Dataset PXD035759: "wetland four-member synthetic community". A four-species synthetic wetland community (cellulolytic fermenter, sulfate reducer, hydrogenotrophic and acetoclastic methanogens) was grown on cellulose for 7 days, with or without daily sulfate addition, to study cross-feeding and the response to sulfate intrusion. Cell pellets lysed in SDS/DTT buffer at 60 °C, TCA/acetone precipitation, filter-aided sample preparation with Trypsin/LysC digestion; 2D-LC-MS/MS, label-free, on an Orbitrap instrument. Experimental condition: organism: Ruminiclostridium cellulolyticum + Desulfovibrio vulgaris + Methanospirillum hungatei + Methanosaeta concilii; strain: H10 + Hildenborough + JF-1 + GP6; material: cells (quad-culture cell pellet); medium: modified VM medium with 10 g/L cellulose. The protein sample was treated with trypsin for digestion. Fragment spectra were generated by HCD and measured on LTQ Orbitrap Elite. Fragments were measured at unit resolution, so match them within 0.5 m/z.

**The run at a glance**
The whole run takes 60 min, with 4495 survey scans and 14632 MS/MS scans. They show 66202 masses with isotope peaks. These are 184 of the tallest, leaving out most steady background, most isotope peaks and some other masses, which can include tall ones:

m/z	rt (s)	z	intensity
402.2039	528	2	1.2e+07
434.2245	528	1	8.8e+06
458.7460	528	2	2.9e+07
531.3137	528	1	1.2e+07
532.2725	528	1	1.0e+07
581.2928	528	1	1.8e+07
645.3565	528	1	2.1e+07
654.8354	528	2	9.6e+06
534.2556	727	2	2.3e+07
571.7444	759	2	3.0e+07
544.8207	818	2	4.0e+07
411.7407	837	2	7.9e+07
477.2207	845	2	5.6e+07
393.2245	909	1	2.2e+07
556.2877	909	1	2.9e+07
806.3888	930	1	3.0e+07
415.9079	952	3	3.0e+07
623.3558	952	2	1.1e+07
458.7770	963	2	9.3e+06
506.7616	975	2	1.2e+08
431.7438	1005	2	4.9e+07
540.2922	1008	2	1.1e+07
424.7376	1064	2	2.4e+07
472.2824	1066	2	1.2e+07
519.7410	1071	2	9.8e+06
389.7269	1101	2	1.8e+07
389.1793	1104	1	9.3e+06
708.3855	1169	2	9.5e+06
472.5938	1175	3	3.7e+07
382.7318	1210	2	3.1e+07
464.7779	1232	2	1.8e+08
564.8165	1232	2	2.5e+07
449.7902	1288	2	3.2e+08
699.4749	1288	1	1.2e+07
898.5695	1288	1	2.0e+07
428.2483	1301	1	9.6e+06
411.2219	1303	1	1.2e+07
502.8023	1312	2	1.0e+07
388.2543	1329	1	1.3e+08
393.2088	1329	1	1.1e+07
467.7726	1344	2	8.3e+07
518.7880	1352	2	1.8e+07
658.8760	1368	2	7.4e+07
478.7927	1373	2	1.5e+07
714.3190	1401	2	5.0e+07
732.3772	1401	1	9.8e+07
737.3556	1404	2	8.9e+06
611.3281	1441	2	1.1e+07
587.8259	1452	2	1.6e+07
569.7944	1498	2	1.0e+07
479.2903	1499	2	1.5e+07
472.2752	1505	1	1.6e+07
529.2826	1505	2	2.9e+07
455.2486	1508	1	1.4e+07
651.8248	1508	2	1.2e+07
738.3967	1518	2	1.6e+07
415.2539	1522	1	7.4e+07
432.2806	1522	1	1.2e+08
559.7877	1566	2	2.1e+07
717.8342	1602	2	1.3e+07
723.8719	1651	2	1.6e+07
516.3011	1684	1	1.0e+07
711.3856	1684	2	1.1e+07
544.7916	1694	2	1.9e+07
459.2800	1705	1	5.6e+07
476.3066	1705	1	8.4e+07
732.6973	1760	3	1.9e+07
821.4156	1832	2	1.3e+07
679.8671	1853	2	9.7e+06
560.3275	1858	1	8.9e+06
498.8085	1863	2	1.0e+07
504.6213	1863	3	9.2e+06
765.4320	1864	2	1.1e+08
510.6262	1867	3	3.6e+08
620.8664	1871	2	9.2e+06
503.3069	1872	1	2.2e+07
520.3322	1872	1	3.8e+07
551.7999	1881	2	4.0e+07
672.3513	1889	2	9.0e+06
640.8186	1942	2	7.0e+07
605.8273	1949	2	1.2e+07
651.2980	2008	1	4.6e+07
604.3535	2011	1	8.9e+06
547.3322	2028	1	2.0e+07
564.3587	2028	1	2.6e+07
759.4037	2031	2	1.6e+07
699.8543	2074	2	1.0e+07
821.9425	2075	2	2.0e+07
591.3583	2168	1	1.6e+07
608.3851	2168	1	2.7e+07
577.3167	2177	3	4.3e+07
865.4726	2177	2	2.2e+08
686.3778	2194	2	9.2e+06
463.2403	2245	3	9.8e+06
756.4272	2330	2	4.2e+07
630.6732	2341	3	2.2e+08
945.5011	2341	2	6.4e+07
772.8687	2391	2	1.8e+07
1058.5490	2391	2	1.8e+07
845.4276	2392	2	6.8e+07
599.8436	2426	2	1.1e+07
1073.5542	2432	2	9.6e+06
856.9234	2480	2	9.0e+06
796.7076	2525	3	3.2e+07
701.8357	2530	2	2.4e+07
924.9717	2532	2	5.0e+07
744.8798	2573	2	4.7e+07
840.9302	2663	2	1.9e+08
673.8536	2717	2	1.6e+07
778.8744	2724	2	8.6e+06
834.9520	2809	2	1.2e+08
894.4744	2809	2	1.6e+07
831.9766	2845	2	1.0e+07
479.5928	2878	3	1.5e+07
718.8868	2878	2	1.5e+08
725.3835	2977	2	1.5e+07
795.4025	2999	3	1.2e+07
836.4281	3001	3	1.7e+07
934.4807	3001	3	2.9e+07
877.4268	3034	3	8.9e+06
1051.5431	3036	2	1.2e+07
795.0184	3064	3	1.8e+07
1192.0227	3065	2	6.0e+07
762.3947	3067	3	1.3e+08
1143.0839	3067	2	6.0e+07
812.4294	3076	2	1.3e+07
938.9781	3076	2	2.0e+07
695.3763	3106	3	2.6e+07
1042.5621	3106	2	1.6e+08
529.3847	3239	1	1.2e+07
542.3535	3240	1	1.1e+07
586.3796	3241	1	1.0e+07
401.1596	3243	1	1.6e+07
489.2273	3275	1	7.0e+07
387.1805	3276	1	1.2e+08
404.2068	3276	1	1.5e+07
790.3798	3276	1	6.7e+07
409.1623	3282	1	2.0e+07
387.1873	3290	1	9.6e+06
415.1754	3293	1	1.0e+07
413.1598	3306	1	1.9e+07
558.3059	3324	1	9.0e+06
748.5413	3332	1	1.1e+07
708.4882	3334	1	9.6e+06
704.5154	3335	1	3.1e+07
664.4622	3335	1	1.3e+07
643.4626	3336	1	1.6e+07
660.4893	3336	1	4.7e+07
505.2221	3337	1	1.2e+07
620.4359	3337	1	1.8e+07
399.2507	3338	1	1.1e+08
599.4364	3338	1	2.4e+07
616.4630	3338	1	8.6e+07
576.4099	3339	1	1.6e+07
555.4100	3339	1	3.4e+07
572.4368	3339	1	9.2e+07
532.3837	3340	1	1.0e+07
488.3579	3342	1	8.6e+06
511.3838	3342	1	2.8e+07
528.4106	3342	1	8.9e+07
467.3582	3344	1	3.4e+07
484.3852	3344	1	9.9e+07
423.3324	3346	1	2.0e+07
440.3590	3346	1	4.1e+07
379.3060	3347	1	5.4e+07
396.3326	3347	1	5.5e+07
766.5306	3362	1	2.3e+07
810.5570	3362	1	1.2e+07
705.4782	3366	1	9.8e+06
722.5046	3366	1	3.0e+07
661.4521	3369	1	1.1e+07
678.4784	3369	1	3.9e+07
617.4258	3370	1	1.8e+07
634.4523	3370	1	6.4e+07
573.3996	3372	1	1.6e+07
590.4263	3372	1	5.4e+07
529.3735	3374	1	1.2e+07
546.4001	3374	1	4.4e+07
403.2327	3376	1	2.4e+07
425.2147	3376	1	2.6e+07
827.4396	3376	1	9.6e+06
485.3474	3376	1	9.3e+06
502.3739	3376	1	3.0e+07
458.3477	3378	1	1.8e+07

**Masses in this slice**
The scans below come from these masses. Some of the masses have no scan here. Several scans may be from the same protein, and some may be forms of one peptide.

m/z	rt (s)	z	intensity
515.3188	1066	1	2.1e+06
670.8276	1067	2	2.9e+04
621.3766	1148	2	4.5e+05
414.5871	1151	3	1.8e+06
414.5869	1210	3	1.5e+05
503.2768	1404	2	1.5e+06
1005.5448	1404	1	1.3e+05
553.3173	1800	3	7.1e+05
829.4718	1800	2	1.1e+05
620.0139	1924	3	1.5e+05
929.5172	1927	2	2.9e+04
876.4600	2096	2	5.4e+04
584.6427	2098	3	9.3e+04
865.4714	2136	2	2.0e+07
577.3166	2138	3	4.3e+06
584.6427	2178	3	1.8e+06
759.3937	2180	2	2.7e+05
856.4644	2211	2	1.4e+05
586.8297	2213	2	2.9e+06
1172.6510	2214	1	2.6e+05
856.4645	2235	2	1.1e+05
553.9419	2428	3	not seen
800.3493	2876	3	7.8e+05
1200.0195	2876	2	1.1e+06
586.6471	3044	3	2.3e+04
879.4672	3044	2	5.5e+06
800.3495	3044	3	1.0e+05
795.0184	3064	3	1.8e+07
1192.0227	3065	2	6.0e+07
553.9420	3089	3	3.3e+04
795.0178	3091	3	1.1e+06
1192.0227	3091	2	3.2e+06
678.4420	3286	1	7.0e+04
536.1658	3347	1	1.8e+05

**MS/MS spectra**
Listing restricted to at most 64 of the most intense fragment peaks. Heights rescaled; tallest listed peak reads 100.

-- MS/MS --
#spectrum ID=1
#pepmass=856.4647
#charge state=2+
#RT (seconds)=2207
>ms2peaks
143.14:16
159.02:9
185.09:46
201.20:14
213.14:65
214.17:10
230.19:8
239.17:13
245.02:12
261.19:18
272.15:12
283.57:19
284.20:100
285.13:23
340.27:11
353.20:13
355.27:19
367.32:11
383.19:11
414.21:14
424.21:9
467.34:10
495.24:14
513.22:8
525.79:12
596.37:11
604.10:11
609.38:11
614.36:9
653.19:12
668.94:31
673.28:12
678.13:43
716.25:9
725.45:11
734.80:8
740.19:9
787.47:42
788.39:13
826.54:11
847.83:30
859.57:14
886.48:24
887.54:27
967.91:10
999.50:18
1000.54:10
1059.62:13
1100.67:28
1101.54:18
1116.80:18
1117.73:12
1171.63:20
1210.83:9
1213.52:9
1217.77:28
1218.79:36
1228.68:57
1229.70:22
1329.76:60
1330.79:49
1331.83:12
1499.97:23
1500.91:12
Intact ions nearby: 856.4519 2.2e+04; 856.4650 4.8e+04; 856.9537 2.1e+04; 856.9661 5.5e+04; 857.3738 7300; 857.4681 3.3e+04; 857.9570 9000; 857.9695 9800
Putative peptide: VIAVTGATLVND(-h2o)DSLNK
Probability correct: 0.35
Alternative assignments: VIAVTGATLVNDD(-h2o)SLNK 0.35; VIAVTGATLVNDDS(-h2o)LNK 0.15
Protein: SLH domain-containing protein (Ccel_3398, B8I1Q1)
Peak assignments (best match): {"284.20": "b3", "213.14": "b2", "1329.76": "y13", "1228.68": "y12", "1330.79": "y13 13C", "185.09": "a2", "787.47": "y7", "847.83": "parent-H2O 2+", "1100.67": "y10", "886.48": "y8", "1499.97": "y15", "1229.70": "y12 13C", "1171.63": "y11", "355.27": "a4", "261.19": "y2", "999.50": "y9", "1101.54": "y10 13C", "788.39": "y7 13C", "1500.91": "y15 13C", "673.28": "y6", "383.19": "b4", "826.54": "b9", "1000.54": "y9 13C"}

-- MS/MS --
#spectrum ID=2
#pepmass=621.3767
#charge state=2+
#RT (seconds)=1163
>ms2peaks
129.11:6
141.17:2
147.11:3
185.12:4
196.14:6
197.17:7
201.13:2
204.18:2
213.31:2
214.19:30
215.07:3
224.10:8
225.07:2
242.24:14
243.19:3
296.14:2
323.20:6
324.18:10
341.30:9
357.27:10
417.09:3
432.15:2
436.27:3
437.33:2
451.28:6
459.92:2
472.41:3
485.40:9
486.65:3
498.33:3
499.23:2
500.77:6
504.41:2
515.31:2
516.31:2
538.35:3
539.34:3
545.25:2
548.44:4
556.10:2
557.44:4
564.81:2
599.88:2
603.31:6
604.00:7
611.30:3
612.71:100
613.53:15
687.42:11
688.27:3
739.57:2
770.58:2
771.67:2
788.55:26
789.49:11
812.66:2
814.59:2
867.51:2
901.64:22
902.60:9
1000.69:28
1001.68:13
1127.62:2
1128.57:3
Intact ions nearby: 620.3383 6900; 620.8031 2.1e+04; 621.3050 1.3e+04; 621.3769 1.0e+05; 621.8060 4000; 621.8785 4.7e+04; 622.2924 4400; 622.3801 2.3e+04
Putative peptide: QIVLTSN(deam)KPLK
Probability correct: 0.98
Protein: SLH domain-containing protein (Ccel_3398, B8I1Q1)
Peak assignments: {"612.71": "parent-H2O 2+", "214.19": "a2", "1000.69": "y9", "788.55": "y7", "901.64": "y8", "242.24": "b2", "1001.68": "y9 13C", "687.42": "y6", "789.49": "y7 13C", "324.18": "b3-NH3", "357.27": "y3", "485.40": "y4", "341.30": "b3", "902.60": "y8 13C", "129.11": "y1-H2O", "323.20": "b3-H2O", "557.44": "y10 2+", "147.11": "y1", "436.27": "b4-H2O", "538.35": "b5-NH3", "688.27": "y6 13C", "867.51": "b8-H2O", "739.57": "b7-H2O", "770.58": "y7-H2O"}

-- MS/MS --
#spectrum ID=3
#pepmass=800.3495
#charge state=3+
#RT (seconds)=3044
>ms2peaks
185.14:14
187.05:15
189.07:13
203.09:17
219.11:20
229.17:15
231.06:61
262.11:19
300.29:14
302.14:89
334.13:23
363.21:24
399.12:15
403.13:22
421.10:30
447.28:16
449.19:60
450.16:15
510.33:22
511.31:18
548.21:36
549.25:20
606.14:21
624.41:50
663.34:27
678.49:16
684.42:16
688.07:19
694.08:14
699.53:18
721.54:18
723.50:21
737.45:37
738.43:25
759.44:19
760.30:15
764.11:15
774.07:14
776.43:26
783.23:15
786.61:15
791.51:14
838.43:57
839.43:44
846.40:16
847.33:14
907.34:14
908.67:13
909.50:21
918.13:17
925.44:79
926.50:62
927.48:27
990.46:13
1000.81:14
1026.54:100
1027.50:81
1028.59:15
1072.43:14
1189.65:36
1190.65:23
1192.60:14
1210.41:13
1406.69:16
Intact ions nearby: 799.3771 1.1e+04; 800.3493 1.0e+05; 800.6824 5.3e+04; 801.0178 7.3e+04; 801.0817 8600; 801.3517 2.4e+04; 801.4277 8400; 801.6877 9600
Putative peptide: DDAFVNNAM(ox)DTYTSTLNFTDK
Probability correct: 0.99
Protein: SLH domain-containing protein (Ccel_3398, B8I1Q1)
Peak assignments: {"1026.54": "y9", "302.14": "b3", "1027.50": "y9 13C", "925.44": "y8", "231.06": "b2", "449.19": "b4", "838.43": "y7", "624.41": "y5", "737.45": "y6", "1189.65": "y10", "548.21": "b5", "776.43": "b7", "363.21": "y3", "1190.65": "y10 13C", "510.33": "y4", "262.11": "y2", "203.09": "a2", "678.49": "b12-H2O 2+", "450.16": "b4 13C", "1210.41": "b11"}

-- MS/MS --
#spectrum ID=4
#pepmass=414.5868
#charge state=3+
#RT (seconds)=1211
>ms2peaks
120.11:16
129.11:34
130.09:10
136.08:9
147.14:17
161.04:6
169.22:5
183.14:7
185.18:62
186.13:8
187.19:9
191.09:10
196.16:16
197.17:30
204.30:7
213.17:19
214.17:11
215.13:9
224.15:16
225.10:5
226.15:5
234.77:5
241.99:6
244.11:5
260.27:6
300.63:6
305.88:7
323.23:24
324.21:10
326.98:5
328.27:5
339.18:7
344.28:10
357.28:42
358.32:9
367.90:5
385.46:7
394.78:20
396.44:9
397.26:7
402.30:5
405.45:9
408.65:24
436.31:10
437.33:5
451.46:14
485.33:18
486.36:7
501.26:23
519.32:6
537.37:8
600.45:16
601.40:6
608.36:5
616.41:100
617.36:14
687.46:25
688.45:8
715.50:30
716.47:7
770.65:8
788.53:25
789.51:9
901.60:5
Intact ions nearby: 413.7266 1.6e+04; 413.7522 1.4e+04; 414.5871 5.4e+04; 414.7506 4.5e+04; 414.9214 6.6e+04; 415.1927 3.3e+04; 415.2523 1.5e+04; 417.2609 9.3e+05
The same neutral mass as scan 2, in a different charge state. Recurring here: that scan's y1, y3, y4, y6, y7 and y8.
Putative peptide: QIVLTSN(deam)KPLK
Probability correct: 0.99
Protein: SLH domain-containing protein (Ccel_3398, B8I1Q1)
Peak assignments: {"357.28": "y3", "129.11": "y1-H2O", "788.53": "y7", "687.46": "y6", "323.23": "b3-H2O", "408.65": "parent-H2O 3+", "501.26": "y9 2+", "394.78": "y7 2+", "485.33": "y4", "147.14": "y1", "224.15": "b2-H2O", "600.45": "y5", "451.46": "y8 2+", "436.31": "b4-H2O", "344.28": "y6 2+", "789.51": "y7 13C", "358.32": "y3 13C", "688.45": "y6 13C", "537.37": "b5-H2O", "486.36": "y4 13C", "601.40": "y5 13C", "260.27": "y2", "300.63": "y5 2+", "901.60": "y8"}

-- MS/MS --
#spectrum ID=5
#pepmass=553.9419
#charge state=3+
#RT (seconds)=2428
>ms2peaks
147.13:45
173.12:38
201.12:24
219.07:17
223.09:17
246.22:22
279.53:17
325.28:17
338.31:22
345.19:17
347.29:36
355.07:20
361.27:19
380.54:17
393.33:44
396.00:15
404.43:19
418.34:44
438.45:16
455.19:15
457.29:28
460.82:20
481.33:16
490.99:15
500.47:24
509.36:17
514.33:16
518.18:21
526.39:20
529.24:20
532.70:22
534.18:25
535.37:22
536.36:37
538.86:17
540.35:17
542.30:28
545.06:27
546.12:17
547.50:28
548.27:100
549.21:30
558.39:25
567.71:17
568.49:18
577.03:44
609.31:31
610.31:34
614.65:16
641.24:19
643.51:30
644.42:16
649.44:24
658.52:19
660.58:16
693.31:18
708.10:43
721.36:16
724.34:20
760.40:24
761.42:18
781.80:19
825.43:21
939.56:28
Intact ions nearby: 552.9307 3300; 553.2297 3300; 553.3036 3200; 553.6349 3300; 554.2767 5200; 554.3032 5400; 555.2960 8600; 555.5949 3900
Putative peptide: YRHTYNTDTYVVK
Probability correct: 0.99
Protein: SLH domain-containing protein (Ccel_3398, B8I1Q1)
Peak assignments: {"548.27": "parent-H2O 3+", "147.13": "y1", "577.03": "b9 2+", "418.34": "b6 2+", "708.10": "b11 2+", "173.12": "y3 2+", "609.31": "y5", "939.56": "y8", "457.29": "b3", "558.39": "b4", "649.44": "b10-H2O 2+", "246.22": "y2", "825.43": "y7", "526.39": "b8 2+", "724.34": "y6", "658.52": "b10 2+", "361.27": "b5 2+", "540.35": "b4-H2O", "721.36": "b5"}

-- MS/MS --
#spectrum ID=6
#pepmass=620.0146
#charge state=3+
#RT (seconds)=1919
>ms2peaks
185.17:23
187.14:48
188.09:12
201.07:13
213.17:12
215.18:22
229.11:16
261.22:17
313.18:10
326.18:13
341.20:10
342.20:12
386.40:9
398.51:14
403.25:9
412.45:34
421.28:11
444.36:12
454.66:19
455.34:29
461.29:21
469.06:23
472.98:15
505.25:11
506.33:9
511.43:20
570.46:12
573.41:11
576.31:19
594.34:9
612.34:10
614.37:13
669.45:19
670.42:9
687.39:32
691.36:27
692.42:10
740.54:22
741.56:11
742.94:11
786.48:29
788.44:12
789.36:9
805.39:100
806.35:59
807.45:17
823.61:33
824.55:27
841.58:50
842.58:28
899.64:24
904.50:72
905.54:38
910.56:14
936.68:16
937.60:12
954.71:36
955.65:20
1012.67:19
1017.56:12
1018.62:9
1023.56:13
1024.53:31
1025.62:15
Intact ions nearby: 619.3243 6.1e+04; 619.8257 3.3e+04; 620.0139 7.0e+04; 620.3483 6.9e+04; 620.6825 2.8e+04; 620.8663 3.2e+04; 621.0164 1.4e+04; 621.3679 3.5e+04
Putative peptide: KVIAVTGATLVNDDSLNK
Probability correct: 0.99
Protein: SLH domain-containing protein (Ccel_3398, B8I1Q1)
Peak assignments: {"805.39": "y7", "904.50": "y8", "806.35": "y7 13C", "841.58": "b9", "905.54": "y8 13C", "954.71": "b10", "412.45": "b4", "823.61": "b9-H2O", "842.58": "b9 13C", "691.36": "y6", "740.54": "b8", "461.29": "y4", "511.43": "b5", "955.65": "b10 13C", "669.45": "b7", "576.31": "y5", "261.22": "y2", "936.68": "b10-H2O", "614.37": "parent-H2O 3+", "937.60": "b10-H2O 13C", "1017.56": "y9", "788.44": "y7-NH3", "741.56": "b8 13C", "421.28": "b9 2+", "742.94": "b15 2+", "692.42": "y6 13C", "403.25": "y7 2+", "670.42": "b7 13C", "1018.62": "y9 13C"}

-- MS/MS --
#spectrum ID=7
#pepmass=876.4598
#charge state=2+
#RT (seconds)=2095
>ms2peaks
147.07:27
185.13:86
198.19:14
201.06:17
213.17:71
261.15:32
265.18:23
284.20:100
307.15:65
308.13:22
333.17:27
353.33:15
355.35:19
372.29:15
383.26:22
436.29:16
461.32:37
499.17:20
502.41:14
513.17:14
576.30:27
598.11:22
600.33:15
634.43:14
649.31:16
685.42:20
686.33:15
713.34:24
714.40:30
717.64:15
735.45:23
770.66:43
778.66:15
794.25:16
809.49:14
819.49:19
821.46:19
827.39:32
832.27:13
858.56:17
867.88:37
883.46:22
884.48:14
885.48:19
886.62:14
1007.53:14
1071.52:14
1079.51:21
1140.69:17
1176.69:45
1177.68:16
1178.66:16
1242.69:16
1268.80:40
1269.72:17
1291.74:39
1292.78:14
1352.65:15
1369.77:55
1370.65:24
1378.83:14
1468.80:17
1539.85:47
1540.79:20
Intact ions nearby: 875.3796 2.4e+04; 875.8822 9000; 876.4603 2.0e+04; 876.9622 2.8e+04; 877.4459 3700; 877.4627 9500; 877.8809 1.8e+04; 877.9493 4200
Relative to scan 6, the neutral mass is about 106.12 Da lighter. The peaks in common include scan 6's y2, y4 and y5.
Putative peptide: VIAVTGATLVNDDSLNK with a sodium ion in place of a proton (+21.982 Da) (unlocalised)
Probability correct: 0.90
Protein: SLH domain-containing protein (Ccel_3398, B8I1Q1)
Peak assignments: {"284.20": "b3", "185.13": "a2", "213.17": "b2", "1369.77": "y13", "1539.85": "y15", "1176.69": "b12", "770.66": "y15 2+", "1268.80": "y12", "1291.74": "b13", "461.32": "y4", "867.88": "parent-H2O 2+", "261.15": "y2", "827.39": "y7", "576.30": "y5", "147.07": "y1", "713.34": "y6", "1370.65": "y13 13C", "383.26": "b4", "685.42": "y13 2+ or a8", "1540.79": "y15 13C", "355.35": "a4", "1269.72": "y12 13C", "1468.80": "y14", "1140.69": "y10", "1177.68": "b12 13C", "1352.65": "y13-NH3", "1292.78": "b13 13C", "1378.83": "b14"}

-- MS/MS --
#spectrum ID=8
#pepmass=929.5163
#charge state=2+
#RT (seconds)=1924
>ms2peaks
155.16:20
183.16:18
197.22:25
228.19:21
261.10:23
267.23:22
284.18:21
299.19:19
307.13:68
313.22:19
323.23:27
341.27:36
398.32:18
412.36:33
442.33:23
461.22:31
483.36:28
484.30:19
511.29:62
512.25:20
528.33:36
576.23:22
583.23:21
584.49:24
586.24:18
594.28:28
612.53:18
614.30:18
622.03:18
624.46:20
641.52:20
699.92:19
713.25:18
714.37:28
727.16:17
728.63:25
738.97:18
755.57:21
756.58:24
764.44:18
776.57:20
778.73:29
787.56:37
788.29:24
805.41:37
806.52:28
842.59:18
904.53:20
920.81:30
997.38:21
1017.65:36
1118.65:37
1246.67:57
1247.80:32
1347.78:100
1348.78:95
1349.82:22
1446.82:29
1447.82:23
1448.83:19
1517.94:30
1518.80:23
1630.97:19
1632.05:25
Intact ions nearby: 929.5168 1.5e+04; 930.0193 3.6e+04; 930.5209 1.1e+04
Same neutral mass as scan 6, at another charge and at about the same time. Recurring here: that scan's b4, b5, y2, y4, y5, y7, y8 and y9.
Putative peptide: KVIAVTGATLVNDDSLNK
Probability correct: 0.99
Protein: SLH domain-containing protein (Ccel_3398, B8I1Q1)
Peak assignments: {"1347.78": "y13", "1348.78": "y13 13C", "511.29": "b5", "1246.67": "y12", "1118.65": "y10", "805.41": "y7", "1017.65": "y9", "341.27": "b3", "412.36": "b4", "1247.80": "y12 13C", "461.22": "y4", "920.81": "parent-H2O 2+", "1517.94": "y15", "1446.82": "y14", "483.36": "a5", "323.23": "b3-H2O", "584.49": "a6", "1447.82": "y14 13C", "261.10": "y2", "1518.80": "y15 13C", "576.23": "y5", "228.19": "b2", "904.53": "y8", "641.52": "a7", "512.25": "b5 13C", "1630.97": "y16", "313.22": "a3", "612.53": "b6"}

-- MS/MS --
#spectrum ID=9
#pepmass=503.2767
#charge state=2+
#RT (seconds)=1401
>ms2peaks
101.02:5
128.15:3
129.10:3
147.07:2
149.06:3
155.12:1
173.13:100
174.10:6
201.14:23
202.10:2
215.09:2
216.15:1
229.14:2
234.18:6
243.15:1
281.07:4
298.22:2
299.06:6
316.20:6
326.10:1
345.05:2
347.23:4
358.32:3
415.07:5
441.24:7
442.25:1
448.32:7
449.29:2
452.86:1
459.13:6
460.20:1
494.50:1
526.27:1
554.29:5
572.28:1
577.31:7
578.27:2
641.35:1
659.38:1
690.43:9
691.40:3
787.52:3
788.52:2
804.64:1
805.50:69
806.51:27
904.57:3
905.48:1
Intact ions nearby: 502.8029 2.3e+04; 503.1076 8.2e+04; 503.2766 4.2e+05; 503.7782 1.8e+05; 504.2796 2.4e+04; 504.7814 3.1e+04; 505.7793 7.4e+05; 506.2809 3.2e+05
Putative peptide: TVDLETISK
Probability correct: 0.99
Protein: SLH domain-containing protein (Ccel_3398, B8I1Q1)
Peak assignments: {"173.13": "a2", "805.50": "y7", "806.51": "y7 13C", "201.14": "b2", "690.43": "y6", "577.31": "y5", "448.32": "y4", "316.20": "b3", "234.18": "y2", "347.23": "y3", "129.10": "y1-H2O", "691.40": "y6 13C", "787.52": "y7-H2O", "904.57": "y8", "578.27": "y5 13C", "449.29": "y4 13C", "905.48": "y8 13C", "659.38": "b6"}

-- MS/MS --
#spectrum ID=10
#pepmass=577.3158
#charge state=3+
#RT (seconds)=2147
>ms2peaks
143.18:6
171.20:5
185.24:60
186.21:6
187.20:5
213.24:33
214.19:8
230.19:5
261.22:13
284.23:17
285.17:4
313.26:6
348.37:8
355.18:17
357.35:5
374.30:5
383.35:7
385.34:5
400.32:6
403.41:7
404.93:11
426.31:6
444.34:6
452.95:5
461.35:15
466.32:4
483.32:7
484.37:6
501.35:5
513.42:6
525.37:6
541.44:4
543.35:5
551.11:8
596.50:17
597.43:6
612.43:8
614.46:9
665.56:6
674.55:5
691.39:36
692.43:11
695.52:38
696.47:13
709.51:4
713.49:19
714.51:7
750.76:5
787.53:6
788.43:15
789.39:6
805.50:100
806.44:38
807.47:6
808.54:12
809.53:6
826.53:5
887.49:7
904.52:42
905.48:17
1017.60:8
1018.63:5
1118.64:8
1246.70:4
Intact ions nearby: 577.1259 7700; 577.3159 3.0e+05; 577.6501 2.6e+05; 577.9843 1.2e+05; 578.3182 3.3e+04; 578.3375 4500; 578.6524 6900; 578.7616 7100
Compared with scan 7, this peptide measures about 21.98 Da lighter. Shared peaks include that scan's b2, b3, b4, y2 and y4. Shifted by that mass: scan 7's y6 to 691.39, y7 to 805.50, y10 to 1118.64, y12 to 1246.70.
Putative peptide: VIAVTGATLVNDDSLNK
Probability correct: 0.99
Protein: SLH domain-containing protein (Ccel_3398, B8I1Q1)
Peak assignments: {"805.50": "y7", "185.24": "a2", "904.52": "y8", "695.52": "b8-H2O", "806.44": "y7 13C", "691.39": "y6", "213.24": "b2", "713.49": "b8", "905.48": "y8 13C", "284.23": "b3", "461.35": "y4", "788.43": "y7-NH3", "261.22": "y2", "696.47": "b8-H2O 13C", "808.54": "b9-H2O", "692.43": "y6 13C", "404.93": "b9-H2O 2+", "1017.60": "y9", "551.11": "y10-H2O 2+", "348.37": "b8-H2O 2+", "612.43": "b7", "1118.64": "y10", "383.35": "b4", "887.49": "y8-NH3", "403.41": "y7 2+", "714.51": "b8 13C", "513.42": "a6", "789.39": "y7-NH3 13C", "809.53": "b9-H2O 13C", "452.95": "y8 2+", "674.55": "y13 2+", "1018.63": "y9 13C", "374.30": "y3", "826.53": "b9", "466.32": "b5-H2O", "1246.70": "y12", "541.44": "b6"}

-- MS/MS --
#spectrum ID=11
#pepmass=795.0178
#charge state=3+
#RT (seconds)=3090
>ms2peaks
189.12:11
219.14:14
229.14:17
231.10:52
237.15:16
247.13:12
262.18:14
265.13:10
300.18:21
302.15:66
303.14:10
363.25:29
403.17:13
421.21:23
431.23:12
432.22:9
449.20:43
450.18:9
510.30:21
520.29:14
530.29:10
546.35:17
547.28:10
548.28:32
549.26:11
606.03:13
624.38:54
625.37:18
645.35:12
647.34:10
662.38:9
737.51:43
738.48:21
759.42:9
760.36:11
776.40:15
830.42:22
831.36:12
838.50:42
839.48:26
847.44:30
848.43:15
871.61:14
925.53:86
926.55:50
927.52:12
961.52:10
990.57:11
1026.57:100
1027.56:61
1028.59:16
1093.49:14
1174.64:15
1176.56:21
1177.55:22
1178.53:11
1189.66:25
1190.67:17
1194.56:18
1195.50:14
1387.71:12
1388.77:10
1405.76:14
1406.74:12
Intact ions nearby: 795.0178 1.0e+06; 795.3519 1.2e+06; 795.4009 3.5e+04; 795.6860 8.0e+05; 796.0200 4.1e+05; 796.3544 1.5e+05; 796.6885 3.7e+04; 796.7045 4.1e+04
Compared with scan 3, this peptide measures about 16.00 Da lighter. Recurring here: scan 3's y3, y4, y5, y6, y7, y8, y9 and y10. Moved by the same mass: that scan's b11 to 1194.56.
Putative peptide: DDAFVNNAMDTYTSTLNFTDK
Probability correct: 0.99
Protein: SLH domain-containing protein (Ccel_3398, B8I1Q1)
Peak assignments: {"1026.57": "y9", "925.53": "y8", "302.15": "b3", "1027.56": "y9 13C", "624.38": "y5", "231.10": "b2", "926.55": "y8 13C", "449.20": "b4", "737.51": "y6", "838.50": "y7", "548.28": "b5", "847.44": "b8", "363.25": "y3", "839.48": "y7 13C", "1189.66": "y10", "421.21": "a4", "1177.55": "b11-NH3", "830.42": "b8-NH3", "738.48": "y6 13C", "510.30": "y4", "1176.56": "b11-H2O", "1194.56": "b11", "625.37": "y5 13C", "1190.67": "y10 13C", "776.40": "b7", "848.43": "b8 13C", "1195.50": "b11 13C", "262.18": "y2", "1405.76": "y12", "1093.49": "b10", "871.61": "b16-H2O 2+", "520.29": "a5", "1406.74": "y12 13C", "431.23": "b4-H2O", "645.35": "b6-NH3", "1387.71": "y12-H2O", "831.36": "b8-NH3 13C", "549.26": "b5 13C", "1178.53": "b11-NH3 13C", "1388.77": "y12-H2O 13C", "961.52": "b9-NH3", "530.29": "b5-H2O", "450.18": "b4 13C", "662.38": "b6"}

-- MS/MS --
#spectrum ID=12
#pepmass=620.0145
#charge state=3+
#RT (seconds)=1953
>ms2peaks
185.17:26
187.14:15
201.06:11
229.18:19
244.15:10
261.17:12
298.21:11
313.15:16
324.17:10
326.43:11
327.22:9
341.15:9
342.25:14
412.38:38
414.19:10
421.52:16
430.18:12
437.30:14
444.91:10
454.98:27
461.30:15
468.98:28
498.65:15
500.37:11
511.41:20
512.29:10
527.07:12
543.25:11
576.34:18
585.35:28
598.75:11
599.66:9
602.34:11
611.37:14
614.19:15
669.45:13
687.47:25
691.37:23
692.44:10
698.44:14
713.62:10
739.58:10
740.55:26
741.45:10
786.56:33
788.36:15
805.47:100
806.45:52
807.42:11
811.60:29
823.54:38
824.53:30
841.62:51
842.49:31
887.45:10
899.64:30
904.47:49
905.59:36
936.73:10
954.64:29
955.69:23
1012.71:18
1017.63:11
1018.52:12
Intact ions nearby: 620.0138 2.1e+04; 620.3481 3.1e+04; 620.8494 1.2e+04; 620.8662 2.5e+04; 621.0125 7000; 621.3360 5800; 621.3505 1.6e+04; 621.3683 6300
Same precursor as scan 6. Shared peaks include that scan's b10, y2, y4, y5, y6, y7, y8 and y9.
Putative peptide: KVIAVTGATLVNDDSLNK
Probability correct: 0.99
Protein: SLH domain-containing protein (Ccel_3398, B8I1Q1)
Peak assignments: {"805.47": "y7", "806.45": "y7 13C", "841.62": "b9", "904.47": "y8", "823.54": "b9-H2O", "412.38": "b4", "905.59": "y8 13C", "842.49": "b9 13C", "954.64": "b10", "468.98": "b10-H2O 2+", "740.55": "b8", "691.37": "y6", "511.41": "b5", "576.34": "y5", "421.52": "b9 2+", "788.36": "y7-NH3", "614.19": "parent-H2O 3+", "461.30": "y4", "669.45": "b7", "261.17": "y2", "1017.63": "y9", "692.44": "y6 13C", "244.15": "y2-NH3", "887.45": "y8-NH3", "741.45": "b8 13C"}

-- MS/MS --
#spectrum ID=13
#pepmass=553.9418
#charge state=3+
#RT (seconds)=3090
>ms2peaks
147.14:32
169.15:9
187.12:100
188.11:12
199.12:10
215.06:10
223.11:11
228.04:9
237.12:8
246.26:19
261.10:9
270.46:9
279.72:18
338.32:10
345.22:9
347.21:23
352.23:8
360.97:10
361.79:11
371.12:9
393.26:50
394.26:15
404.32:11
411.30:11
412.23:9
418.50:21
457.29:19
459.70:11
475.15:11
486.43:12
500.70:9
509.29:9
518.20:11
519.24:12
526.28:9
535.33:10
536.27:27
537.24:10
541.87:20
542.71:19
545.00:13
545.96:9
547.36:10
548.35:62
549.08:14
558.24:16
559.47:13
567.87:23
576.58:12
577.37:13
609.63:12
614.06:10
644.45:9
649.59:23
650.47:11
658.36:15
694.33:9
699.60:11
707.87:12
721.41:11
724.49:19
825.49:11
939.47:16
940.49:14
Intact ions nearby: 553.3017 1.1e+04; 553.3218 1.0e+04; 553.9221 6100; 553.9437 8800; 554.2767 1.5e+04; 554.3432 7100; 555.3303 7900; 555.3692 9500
The same precursor as scan 5, but 11 min later. The peaks in common include scan 5's b8 2+, b10 2+, b11 2+, y1, y2, y6, y7 and y8.
Putative peptide: YRHTYNTDTYVVK
Probability correct: 0.99
Protein: SLH domain-containing protein (Ccel_3398, B8I1Q1)
Peak assignments: {"548.35": "parent-H2O 3+", "147.14": "y1", "418.50": "b6 2+", "724.49": "y6", "246.26": "y2", "457.29": "b3", "279.72": "b4 2+", "558.24": "b4", "939.47": "y8", "658.36": "b10 2+", "707.87": "b11 2+", "721.41": "b5", "825.49": "y7", "345.22": "y3", "526.28": "b8 2+"}

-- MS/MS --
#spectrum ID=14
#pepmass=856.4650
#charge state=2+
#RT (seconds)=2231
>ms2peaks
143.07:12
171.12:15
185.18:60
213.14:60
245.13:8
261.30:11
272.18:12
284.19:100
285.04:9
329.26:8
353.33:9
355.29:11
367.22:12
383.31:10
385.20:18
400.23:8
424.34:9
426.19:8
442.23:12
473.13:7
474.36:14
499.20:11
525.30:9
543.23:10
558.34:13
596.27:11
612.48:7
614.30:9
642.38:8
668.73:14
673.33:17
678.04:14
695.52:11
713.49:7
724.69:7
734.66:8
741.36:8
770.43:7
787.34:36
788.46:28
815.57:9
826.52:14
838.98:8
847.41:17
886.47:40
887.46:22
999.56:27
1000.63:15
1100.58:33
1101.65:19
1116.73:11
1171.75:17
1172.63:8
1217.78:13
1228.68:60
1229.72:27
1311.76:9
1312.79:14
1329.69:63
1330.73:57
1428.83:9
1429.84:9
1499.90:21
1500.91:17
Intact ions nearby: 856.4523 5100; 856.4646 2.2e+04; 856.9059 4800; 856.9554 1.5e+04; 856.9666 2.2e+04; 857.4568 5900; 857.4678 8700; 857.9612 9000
Putative peptide: VIAVTGATLVNDDS(-h2o)LNK
Probability correct: 0.40
Alternative assignments: VIAVTGATLVNDD(-h2o)SLNK 0.40; VIAVTGATLVND(-h2o)DSLNK 0.05
Protein: SLH domain-containing protein (Ccel_3398, B8I1Q1)
Peak assignments (best match): {"284.19": "b3", "1329.69": "y13", "1228.68": "y12", "185.18": "a2", "213.14": "b2", "1330.73": "y13 13C", "886.47": "y8", "787.34": "y7", "1100.58": "y10", "999.56": "y9", "1229.72": "y12 13C", "887.46": "y8 13C", "1499.90": "y15", "1101.65": "y10 13C", "1171.75": "y11", "673.33": "y6", "1500.91": "y15 13C", "847.41": "parent-H2O 2+", "1000.63": "y9 13C", "826.52": "b9", "558.34": "y5", "695.52": "b8-H2O", "261.30": "y2", "355.29": "a4", "383.31": "b4", "1428.83": "y14", "1429.84": "y14 13C", "1311.76": "y13-H2O", "1172.63": "y11 13C", "426.19": "y4-NH3", "612.48": "b7", "713.49": "b8", "770.43": "y7-NH3"}

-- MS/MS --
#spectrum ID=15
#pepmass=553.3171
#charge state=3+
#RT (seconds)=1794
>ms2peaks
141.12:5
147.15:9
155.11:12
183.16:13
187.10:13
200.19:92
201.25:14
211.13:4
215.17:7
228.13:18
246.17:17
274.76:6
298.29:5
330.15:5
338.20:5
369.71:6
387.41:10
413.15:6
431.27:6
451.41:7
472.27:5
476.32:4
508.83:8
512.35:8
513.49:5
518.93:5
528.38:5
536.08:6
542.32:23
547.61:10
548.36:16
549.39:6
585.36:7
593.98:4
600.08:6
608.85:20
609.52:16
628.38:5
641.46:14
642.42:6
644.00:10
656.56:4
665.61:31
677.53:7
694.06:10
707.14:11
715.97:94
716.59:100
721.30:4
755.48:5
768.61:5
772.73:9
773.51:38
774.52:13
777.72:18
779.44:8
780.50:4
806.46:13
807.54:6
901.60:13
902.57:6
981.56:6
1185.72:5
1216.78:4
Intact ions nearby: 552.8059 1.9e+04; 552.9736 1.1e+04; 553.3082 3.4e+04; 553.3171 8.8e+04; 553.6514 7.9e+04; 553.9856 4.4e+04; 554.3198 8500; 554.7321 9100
Putative peptide: NITLDTVKPTVTEVK
Probability correct: 0.99
Protein: SLH domain-containing protein (Ccel_3398, B8I1Q1)
Peak assignments: {"715.97": "y13 2+", "200.19": "a2", "773.51": "y7", "665.61": "y12 2+", "542.32": "b10 2+ or y10-H2O 2+", "608.85": "y11 2+", "228.13": "b2", "246.17": "y2", "641.46": "b6-NH3", "774.52": "y7 13C", "901.60": "y8", "707.14": "b13 2+ or y13-H2O 2+", "547.61": "parent-H2O 3+", "387.41": "y7 2+", "147.15": "y1", "772.73": "y14 2+", "451.41": "y8 2+", "902.57": "y8 13C", "755.48": "y7-H2O", "476.32": "y4", "211.13": "b2-NH3", "1216.78": "y11"}

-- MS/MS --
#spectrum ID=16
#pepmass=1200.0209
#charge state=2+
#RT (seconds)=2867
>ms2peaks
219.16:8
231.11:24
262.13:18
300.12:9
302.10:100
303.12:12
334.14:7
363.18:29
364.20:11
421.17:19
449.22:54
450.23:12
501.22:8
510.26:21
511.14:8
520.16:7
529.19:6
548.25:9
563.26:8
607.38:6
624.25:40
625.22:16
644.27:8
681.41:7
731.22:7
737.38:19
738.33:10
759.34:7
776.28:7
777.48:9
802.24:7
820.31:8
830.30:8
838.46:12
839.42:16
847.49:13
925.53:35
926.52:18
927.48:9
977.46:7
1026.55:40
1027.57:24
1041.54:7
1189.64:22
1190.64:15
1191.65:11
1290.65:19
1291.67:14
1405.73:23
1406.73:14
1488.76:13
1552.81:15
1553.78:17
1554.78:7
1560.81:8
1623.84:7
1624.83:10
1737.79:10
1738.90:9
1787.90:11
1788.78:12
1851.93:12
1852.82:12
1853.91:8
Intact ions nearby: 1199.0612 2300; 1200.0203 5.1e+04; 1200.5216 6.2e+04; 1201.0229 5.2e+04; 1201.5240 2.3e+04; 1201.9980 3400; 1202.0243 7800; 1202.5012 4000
The same neutral mass as scan 3, at another charge, but 3 min earlier. The peaks in common include scan 3's y3, y4, y5, y6, y7, y8, y9 and y10.
Putative peptide: DDAFVNNAM(ox)DTYTSTLNFTDK
Probability correct: 0.99
Protein: SLH domain-containing protein (Ccel_3398, B8I1Q1)
Peak assignments: {"302.10": "b3", "449.22": "b4", "624.25": "y5", "1026.55": "y9", "925.53": "y8", "363.18": "y3", "1027.57": "y9 13C", "231.11": "b2", "1405.73": "y12", "1189.64": "y10", "510.26": "y4", "421.17": "a4", "737.38": "y6", "1290.65": "y11", "926.52": "y8 13C", "262.13": "y2", "1553.78": "y13 13C", "625.22": "y5 13C", "1190.64": "y10 13C", "1552.81": "y13", "1291.67": "y11 13C", "1406.73": "y12 13C", "847.49": "b8", "1852.82": "y16 13C", "838.46": "y7", "450.23": "b4 13C", "1851.93": "y16", "738.33": "y6 13C", "1737.79": "y15", "1738.90": "y15 13C", "548.25": "b5", "830.30": "b8-NH3", "644.27": "b6-H2O", "511.14": "y4 13C", "776.28": "b7", "759.34": "b7-NH3", "520.16": "a5", "1623.84": "y14", "977.46": "b9-NH3", "607.38": "y5-NH3"}

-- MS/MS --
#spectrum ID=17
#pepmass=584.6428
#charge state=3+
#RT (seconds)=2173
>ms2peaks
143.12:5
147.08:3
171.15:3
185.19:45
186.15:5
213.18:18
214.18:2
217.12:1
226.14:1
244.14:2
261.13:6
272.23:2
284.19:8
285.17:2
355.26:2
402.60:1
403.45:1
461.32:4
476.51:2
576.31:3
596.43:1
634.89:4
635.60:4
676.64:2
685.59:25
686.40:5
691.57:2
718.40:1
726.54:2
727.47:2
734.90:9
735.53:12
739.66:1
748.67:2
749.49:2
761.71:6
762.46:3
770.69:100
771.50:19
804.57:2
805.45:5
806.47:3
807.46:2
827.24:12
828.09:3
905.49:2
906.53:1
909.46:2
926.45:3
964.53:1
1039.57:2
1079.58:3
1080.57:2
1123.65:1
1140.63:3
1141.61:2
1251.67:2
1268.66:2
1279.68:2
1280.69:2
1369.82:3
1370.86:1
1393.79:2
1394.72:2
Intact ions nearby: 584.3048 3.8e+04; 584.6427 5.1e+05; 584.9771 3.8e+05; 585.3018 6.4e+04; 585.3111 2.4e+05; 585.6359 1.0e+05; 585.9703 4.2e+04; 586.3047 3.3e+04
Putative peptide: unknown

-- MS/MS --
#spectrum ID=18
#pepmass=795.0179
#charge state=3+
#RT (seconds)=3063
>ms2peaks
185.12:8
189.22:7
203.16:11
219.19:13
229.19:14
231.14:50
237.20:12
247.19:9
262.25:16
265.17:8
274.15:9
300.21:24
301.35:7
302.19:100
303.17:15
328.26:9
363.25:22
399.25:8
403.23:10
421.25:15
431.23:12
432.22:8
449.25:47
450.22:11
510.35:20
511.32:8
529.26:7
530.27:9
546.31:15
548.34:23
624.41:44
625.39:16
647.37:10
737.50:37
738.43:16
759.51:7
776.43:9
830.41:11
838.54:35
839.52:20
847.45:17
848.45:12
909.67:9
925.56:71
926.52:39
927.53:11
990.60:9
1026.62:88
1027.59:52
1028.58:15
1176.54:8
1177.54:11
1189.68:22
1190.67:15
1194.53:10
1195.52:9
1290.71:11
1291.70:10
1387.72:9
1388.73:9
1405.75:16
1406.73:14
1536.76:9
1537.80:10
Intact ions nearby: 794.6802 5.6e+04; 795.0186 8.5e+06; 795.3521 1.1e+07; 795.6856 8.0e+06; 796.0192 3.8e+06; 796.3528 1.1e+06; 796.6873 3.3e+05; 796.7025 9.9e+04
The same precursor as scan 11 and at about the same time. Shared peaks include scan 11's y4, y5, y6, y7, y8, y9, y10 and y12.
Putative peptide: DDAFVNNAMDTYTSTLNFTDK
Probability correct: 0.99
Protein: SLH domain-containing protein (Ccel_3398, B8I1Q1)
Peak assignments: {"302.19": "b3", "1026.62": "y9", "925.56": "y8", "1027.59": "y9 13C", "231.14": "b2", "449.25": "b4", "624.41": "y5", "926.52": "y8 13C", "737.50": "y6", "838.54": "y7", "548.34": "b5", "363.25": "y3", "1189.68": "y10", "839.52": "y7 13C", "510.35": "y4", "847.45": "b8", "625.39": "y5 13C", "1405.75": "y12", "262.25": "y2", "738.43": "y6 13C", "1190.67": "y10 13C", "421.25": "a4", "1406.73": "y12 13C", "848.45": "b8 13C", "431.23": "b4-H2O", "1177.54": "b11-NH3", "830.41": "b8-NH3", "203.16": "a2", "450.22": "b4 13C", "1290.71": "y11", "1291.70": "y11 13C", "1194.53": "b11", "1537.80": "y13 13C", "1387.72": "y12-H2O", "274.15": "a3", "1536.76": "y13", "776.43": "b7", "909.67": "y16-H2O 2+", "1195.52": "b11 13C", "530.27": "b5-H2O", "1388.73": "y12-H2O 13C", "1176.54": "b11-H2O", "511.32": "y4 13C", "759.51": "b7-NH3"}

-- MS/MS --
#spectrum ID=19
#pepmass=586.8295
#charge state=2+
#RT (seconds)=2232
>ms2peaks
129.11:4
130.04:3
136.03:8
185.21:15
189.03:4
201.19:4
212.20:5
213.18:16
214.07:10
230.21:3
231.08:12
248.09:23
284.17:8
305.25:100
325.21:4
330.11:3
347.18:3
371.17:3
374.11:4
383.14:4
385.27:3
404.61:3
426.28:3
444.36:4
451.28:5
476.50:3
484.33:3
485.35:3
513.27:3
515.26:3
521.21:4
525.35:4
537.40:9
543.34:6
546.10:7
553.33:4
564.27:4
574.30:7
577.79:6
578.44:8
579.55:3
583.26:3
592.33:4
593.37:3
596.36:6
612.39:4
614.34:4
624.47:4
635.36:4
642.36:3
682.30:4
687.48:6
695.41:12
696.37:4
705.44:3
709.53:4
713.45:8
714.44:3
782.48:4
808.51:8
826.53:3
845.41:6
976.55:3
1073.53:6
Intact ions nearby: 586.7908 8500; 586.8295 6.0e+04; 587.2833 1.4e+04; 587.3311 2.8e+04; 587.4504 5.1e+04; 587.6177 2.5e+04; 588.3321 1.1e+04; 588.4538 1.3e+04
Against scan 10, this peptide measures about 557.28 Da lighter. The peaks in common include scan 10's b2, b3, b7, b8 and b9. Moved by the same mass: scan 10's y7 to 248.09 (y2 here), y8 to 347.18 (y3 here).
Putative peptide: VIAVTGATLVND
Probability correct: 0.99
Protein: SLH domain-containing protein (Ccel_3398, B8I1Q1)
Peak assignments: {"248.09": "y2", "213.18": "b2", "185.21": "a2", "231.08": "y2-NH3", "695.41": "b8-H2O", "713.45": "b8", "284.17": "b3", "808.51": "b9-H2O", "1073.53": "y11", "543.34": "y5-H2O", "696.37": "b8-H2O 13C", "614.34": "y6-H2O", "612.39": "b7", "330.11": "y3-NH3", "347.18": "y3", "484.33": "b5", "826.53": "b9", "714.44": "b8 13C"}

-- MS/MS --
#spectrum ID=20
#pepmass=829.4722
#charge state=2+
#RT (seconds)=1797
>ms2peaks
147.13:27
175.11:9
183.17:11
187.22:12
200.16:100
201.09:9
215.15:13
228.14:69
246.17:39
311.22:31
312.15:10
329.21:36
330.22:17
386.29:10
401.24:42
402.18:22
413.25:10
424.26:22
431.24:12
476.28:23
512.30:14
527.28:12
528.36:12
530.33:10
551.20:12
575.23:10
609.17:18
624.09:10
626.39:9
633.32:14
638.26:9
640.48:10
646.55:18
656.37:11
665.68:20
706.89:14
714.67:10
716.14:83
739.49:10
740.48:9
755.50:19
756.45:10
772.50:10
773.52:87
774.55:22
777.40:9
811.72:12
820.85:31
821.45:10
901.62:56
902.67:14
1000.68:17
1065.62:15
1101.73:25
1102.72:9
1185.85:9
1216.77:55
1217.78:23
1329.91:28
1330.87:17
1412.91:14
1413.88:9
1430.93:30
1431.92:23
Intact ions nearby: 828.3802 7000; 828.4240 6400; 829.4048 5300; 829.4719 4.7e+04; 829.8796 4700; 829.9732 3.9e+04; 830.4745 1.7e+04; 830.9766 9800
Same neutral mass as scan 15, at another charge and at about the same time. Shared peaks include scan 15's y4, y7, y8, y11, y11 2+, y12 2+, y13 2+ and y14 2+.
Putative peptide: NITLDTVKPTVTEVK
Probability correct: 0.99
Protein: SLH domain-containing protein (Ccel_3398, B8I1Q1)
Peak assignments: {"200.16": "a2", "773.52": "y7", "716.14": "y13 2+", "228.14": "b2", "901.62": "y8", "1216.77": "y11", "246.17": "y2", "329.21": "b3", "820.85": "parent-H2O 2+", "311.22": "b3-H2O", "1430.93": "y13", "1329.91": "y12", "147.13": "y1", "1101.73": "y10", "1217.78": "y11 13C", "476.28": "y4", "1431.92": "y13 13C", "424.26": "b4-H2O", "774.55": "y7 13C", "665.68": "y12 2+", "755.50": "y7-H2O", "609.17": "y11 2+", "1330.87": "y12 13C", "1000.68": "y9", "1065.62": "b10-H2O", "1412.91": "b13 or y13-H2O", "902.67": "y8 13C", "739.49": "b7-H2O", "772.50": "y14 2+", "640.48": "b6-H2O", "1102.72": "y10 13C"}

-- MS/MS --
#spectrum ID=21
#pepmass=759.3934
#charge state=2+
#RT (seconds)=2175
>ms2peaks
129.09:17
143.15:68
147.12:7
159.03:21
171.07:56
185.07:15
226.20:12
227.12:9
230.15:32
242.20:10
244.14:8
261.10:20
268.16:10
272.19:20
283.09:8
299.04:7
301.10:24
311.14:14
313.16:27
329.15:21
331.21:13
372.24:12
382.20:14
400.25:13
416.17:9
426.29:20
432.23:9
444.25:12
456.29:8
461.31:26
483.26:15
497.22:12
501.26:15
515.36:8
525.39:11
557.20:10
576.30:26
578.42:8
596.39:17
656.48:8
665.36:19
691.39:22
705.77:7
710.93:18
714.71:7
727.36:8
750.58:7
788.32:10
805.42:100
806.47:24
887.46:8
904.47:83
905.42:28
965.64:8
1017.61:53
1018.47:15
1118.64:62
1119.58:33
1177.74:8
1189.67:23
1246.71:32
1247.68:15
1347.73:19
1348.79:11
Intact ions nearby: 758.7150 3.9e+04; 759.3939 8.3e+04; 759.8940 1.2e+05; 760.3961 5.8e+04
Relative to scan 10, this peptide measures about 212.15 Da lighter. Recurring here: that scan's y2, y4, y6, y7, y8, y9, y10 and y12. Moved by the same mass: scan 10's b4 to 171.07 (b2 here), b6 to 329.15 (b4 here), b7 to 400.25 (b5 here), b8 to 501.26 (b6 here).
Putative peptide: AVTGATLVNDDSLNK
Probability correct: 0.99
Protein: SLH domain-containing protein (Ccel_3398, B8I1Q1)
Peak assignments: {"805.42": "y7", "904.47": "y8", "143.15": "a2", "1118.64": "y10", "171.07": "b2", "1017.61": "y9", "1119.58": "y10 13C", "1246.71": "y12", "905.42": "y8 13C", "461.31": "y4", "576.30": "y5", "806.47": "y7 13C", "1189.67": "y11", "691.39": "y6", "329.15": "b4", "272.19": "b3", "261.10": "y2", "1347.73": "y13", "596.39": "b7-H2O", "129.09": "y1-H2O", "1018.47": "y9 13C", "1247.68": "y12 13C", "483.26": "b6-H2O", "501.26": "b6", "311.14": "b4-H2O", "382.20": "b5-H2O", "400.25": "b5", "372.24": "a5", "444.25": "y4-NH3", "1348.79": "y13 13C", "244.14": "a3 or y2-NH3", "887.46": "y8-NH3", "750.58": "parent-H2O 2+", "147.12": "y1"}

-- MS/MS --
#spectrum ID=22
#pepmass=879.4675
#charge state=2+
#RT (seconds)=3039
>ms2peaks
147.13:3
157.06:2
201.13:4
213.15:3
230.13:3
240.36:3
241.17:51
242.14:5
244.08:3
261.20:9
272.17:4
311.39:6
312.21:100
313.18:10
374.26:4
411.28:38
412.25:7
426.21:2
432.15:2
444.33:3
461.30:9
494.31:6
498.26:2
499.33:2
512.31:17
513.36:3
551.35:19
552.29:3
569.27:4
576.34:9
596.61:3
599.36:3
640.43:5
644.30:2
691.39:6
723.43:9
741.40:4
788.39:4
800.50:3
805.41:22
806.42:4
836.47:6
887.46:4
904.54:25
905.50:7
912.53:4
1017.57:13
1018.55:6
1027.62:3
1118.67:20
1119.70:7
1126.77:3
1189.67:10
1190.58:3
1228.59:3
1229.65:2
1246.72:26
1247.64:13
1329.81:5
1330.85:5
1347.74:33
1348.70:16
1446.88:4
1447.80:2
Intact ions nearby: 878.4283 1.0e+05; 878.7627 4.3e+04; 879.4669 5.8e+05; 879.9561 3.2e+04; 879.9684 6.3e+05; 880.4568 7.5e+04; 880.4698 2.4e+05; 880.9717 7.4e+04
Relative to scan 10, this peptide measures about 27.99 Da heavier. Recurring here: scan 10's y3, y4, y6, y7, y8, y9, y10 and y12. Moved by the same mass: that scan's b2 to 241.17, b3 to 312.21, b4 to 411.28, b6 to 569.27, b7 to 640.43.
Putative peptide: (fo)-VIAVTGATLVNDDSLNK
Probability correct: 0.90
Protein: SLH domain-containing protein (Ccel_3398, B8I1Q1)
Peak assignments: {"312.21": "b3", "241.17": "b2", "411.28": "b4", "1347.74": "y13", "1246.72": "y12", "904.54": "y8", "805.41": "y7", "1118.67": "y10", "551.35": "b6-H2O", "512.31": "b5", "1348.70": "y13 13C", "1017.57": "y9", "1247.64": "y12 13C", "1189.67": "y11", "261.20": "y2", "723.43": "b8-H2O", "576.34": "y5", "461.30": "y4", "905.50": "y8 13C", "1119.70": "y10 13C", "412.25": "b4 13C", "494.31": "b5-H2O", "691.39": "y6", "836.47": "b9-H2O", "1018.55": "y9 13C", "1329.81": "y13-H2O", "640.43": "b7", "1330.85": "y13-H2O 13C", "806.42": "y7 13C", "374.26": "y3", "1446.88": "y14", "569.27": "b6", "887.46": "y8-NH3", "788.39": "y7-NH3", "741.40": "b8", "513.36": "b5 13C", "552.29": "b6-H2O 13C", "1190.58": "y11 13C", "444.33": "y4-NH3", "147.13": "y1", "244.08": "y2-NH3", "213.15": "a2", "1228.59": "y12-H2O", "1447.80": "y14 13C"}

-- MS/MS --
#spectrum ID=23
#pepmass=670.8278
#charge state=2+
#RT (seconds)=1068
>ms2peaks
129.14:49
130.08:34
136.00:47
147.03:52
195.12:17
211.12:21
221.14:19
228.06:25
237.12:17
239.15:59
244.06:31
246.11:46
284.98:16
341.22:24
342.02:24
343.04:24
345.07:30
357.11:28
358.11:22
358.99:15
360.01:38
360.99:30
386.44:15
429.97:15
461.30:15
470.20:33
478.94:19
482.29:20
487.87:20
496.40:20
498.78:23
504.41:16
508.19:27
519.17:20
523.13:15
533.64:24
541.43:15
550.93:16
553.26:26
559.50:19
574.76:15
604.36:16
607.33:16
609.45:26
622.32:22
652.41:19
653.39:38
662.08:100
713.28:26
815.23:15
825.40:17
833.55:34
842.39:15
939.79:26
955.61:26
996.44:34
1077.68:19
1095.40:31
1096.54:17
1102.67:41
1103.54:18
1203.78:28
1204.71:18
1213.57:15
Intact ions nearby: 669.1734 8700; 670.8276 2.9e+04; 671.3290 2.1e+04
Compared with scan 13, the neutral mass is about 319.16 Da lighter. Shared peaks include scan 13's y1, y2, y3 and y7. Moved by the same mass: that scan's b4 to 239.15 (b2 here).
Putative peptide: HTYNTDTYVVK
Probability correct: 0.99
Protein: SLH domain-containing protein (Ccel_3398, B8I1Q1)
Peak assignments: {"662.08": "parent-H2O 2+", "239.15": "b2", "147.03": "y1", "129.14": "y1-H2O", "136.00": "imm Y", "246.11": "y2", "1102.67": "y9", "833.55": "b7", "996.44": "b8", "470.20": "y8 2+", "1095.40": "b9", "345.07": "y3", "1203.78": "y10", "508.19": "y4", "609.45": "y5", "211.12": "a2", "221.14": "b2-H2O", "1204.71": "y10 13C", "1103.54": "y9 13C", "1096.54": "b9 13C", "825.40": "y7", "815.23": "b7-H2O"}

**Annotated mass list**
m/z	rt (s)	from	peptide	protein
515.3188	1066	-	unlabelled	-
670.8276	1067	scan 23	HTYNTDTYVVK	SLH domain-containing protein (B8I1Q1)
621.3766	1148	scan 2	QIVLTSN(deam)KPLK	SLH domain-containing protein (B8I1Q1)
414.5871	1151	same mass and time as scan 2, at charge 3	QIVLTSN(deam)KPLK	SLH domain-containing protein (B8I1Q1)
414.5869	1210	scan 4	QIVLTSN(deam)KPLK	SLH domain-containing protein (B8I1Q1)
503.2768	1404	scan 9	TVDLETISK	SLH domain-containing protein (B8I1Q1)
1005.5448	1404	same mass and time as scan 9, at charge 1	TVDLETISK	SLH domain-containing protein (B8I1Q1)
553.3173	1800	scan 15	NITLDTVKPTVTEVK	SLH domain-containing protein (B8I1Q1)
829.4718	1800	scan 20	NITLDTVKPTVTEVK	SLH domain-containing protein (B8I1Q1)
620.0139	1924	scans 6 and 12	KVIAVTGATLVNDDSLNK	SLH domain-containing protein (B8I1Q1)
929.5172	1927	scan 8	KVIAVTGATLVNDDSLNK	SLH domain-containing protein (B8I1Q1)
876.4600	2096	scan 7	VIAVTGATLVNDDSLNK and a sodium ion in place of a proton (+21.982 Da), position not fixed by the fragments	SLH domain-containing protein (B8I1Q1)
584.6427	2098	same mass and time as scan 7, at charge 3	VIAVTGATLVNDDSLNK, carrying a sodium ion in place of a proton (+21.982 Da) at an undetermined site	SLH domain-containing protein (B8I1Q1)
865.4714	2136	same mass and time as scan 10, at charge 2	VIAVTGATLVNDDSLNK	SLH domain-containing protein (B8I1Q1)
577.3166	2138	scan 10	VIAVTGATLVNDDSLNK	SLH domain-containing protein (B8I1Q1)
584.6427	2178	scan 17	unlabelled	-
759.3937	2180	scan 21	AVTGATLVNDDSLNK	SLH domain-containing protein (B8I1Q1)
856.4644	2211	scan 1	VIAVTGATLVND(-h2o)DSLNK (site uncertain)	SLH domain-containing protein (B8I1Q1)
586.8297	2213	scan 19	VIAVTGATLVND	SLH domain-containing protein (B8I1Q1)
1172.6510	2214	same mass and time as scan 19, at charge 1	VIAVTGATLVND	SLH domain-containing protein (B8I1Q1)
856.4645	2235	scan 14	VIAVTGATLVNDDS(-h2o)LNK (site uncertain)	SLH domain-containing protein (B8I1Q1)
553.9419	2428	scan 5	YRHTYNTDTYVVK	SLH domain-containing protein (B8I1Q1)
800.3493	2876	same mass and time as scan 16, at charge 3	DDAFVNNAM(ox)DTYTSTLNFTDK	SLH domain-containing protein (B8I1Q1)
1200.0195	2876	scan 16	DDAFVNNAM(ox)DTYTSTLNFTDK	SLH domain-containing protein (B8I1Q1)
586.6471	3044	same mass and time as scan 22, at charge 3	(fo)-VIAVTGATLVNDDSLNK	SLH domain-containing protein (B8I1Q1)
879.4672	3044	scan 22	(fo)-VIAVTGATLVNDDSLNK	SLH domain-containing protein (B8I1Q1)
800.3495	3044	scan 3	DDAFVNNAM(ox)DTYTSTLNFTDK	SLH domain-containing protein (B8I1Q1)
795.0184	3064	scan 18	DDAFVNNAMDTYTSTLNFTDK	SLH domain-containing protein (B8I1Q1)
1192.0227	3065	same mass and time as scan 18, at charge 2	DDAFVNNAMDTYTSTLNFTDK	SLH domain-containing protein (B8I1Q1)
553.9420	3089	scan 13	YRHTYNTDTYVVK	SLH domain-containing protein (B8I1Q1)
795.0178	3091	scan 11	DDAFVNNAMDTYTSTLNFTDK	SLH domain-containing protein (B8I1Q1)
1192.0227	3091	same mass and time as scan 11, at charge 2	DDAFVNNAMDTYTSTLNFTDK	SLH domain-containing protein (B8I1Q1)
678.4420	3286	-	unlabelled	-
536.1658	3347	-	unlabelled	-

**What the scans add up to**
- Scans 1, 2, 3, 4, 5, 6, 7, 8, 9, 10, 11, 12, 13, 14, 15, 16, 18, 19, 20, 21, 22 and 23: 10 peptides of SLH domain-containing protein (Ccel_3398, B8I1Q1). These scans cover residues 437-447, 458-470, 476-484, 538-552, 586-603 and 626-646 of its 974 residues.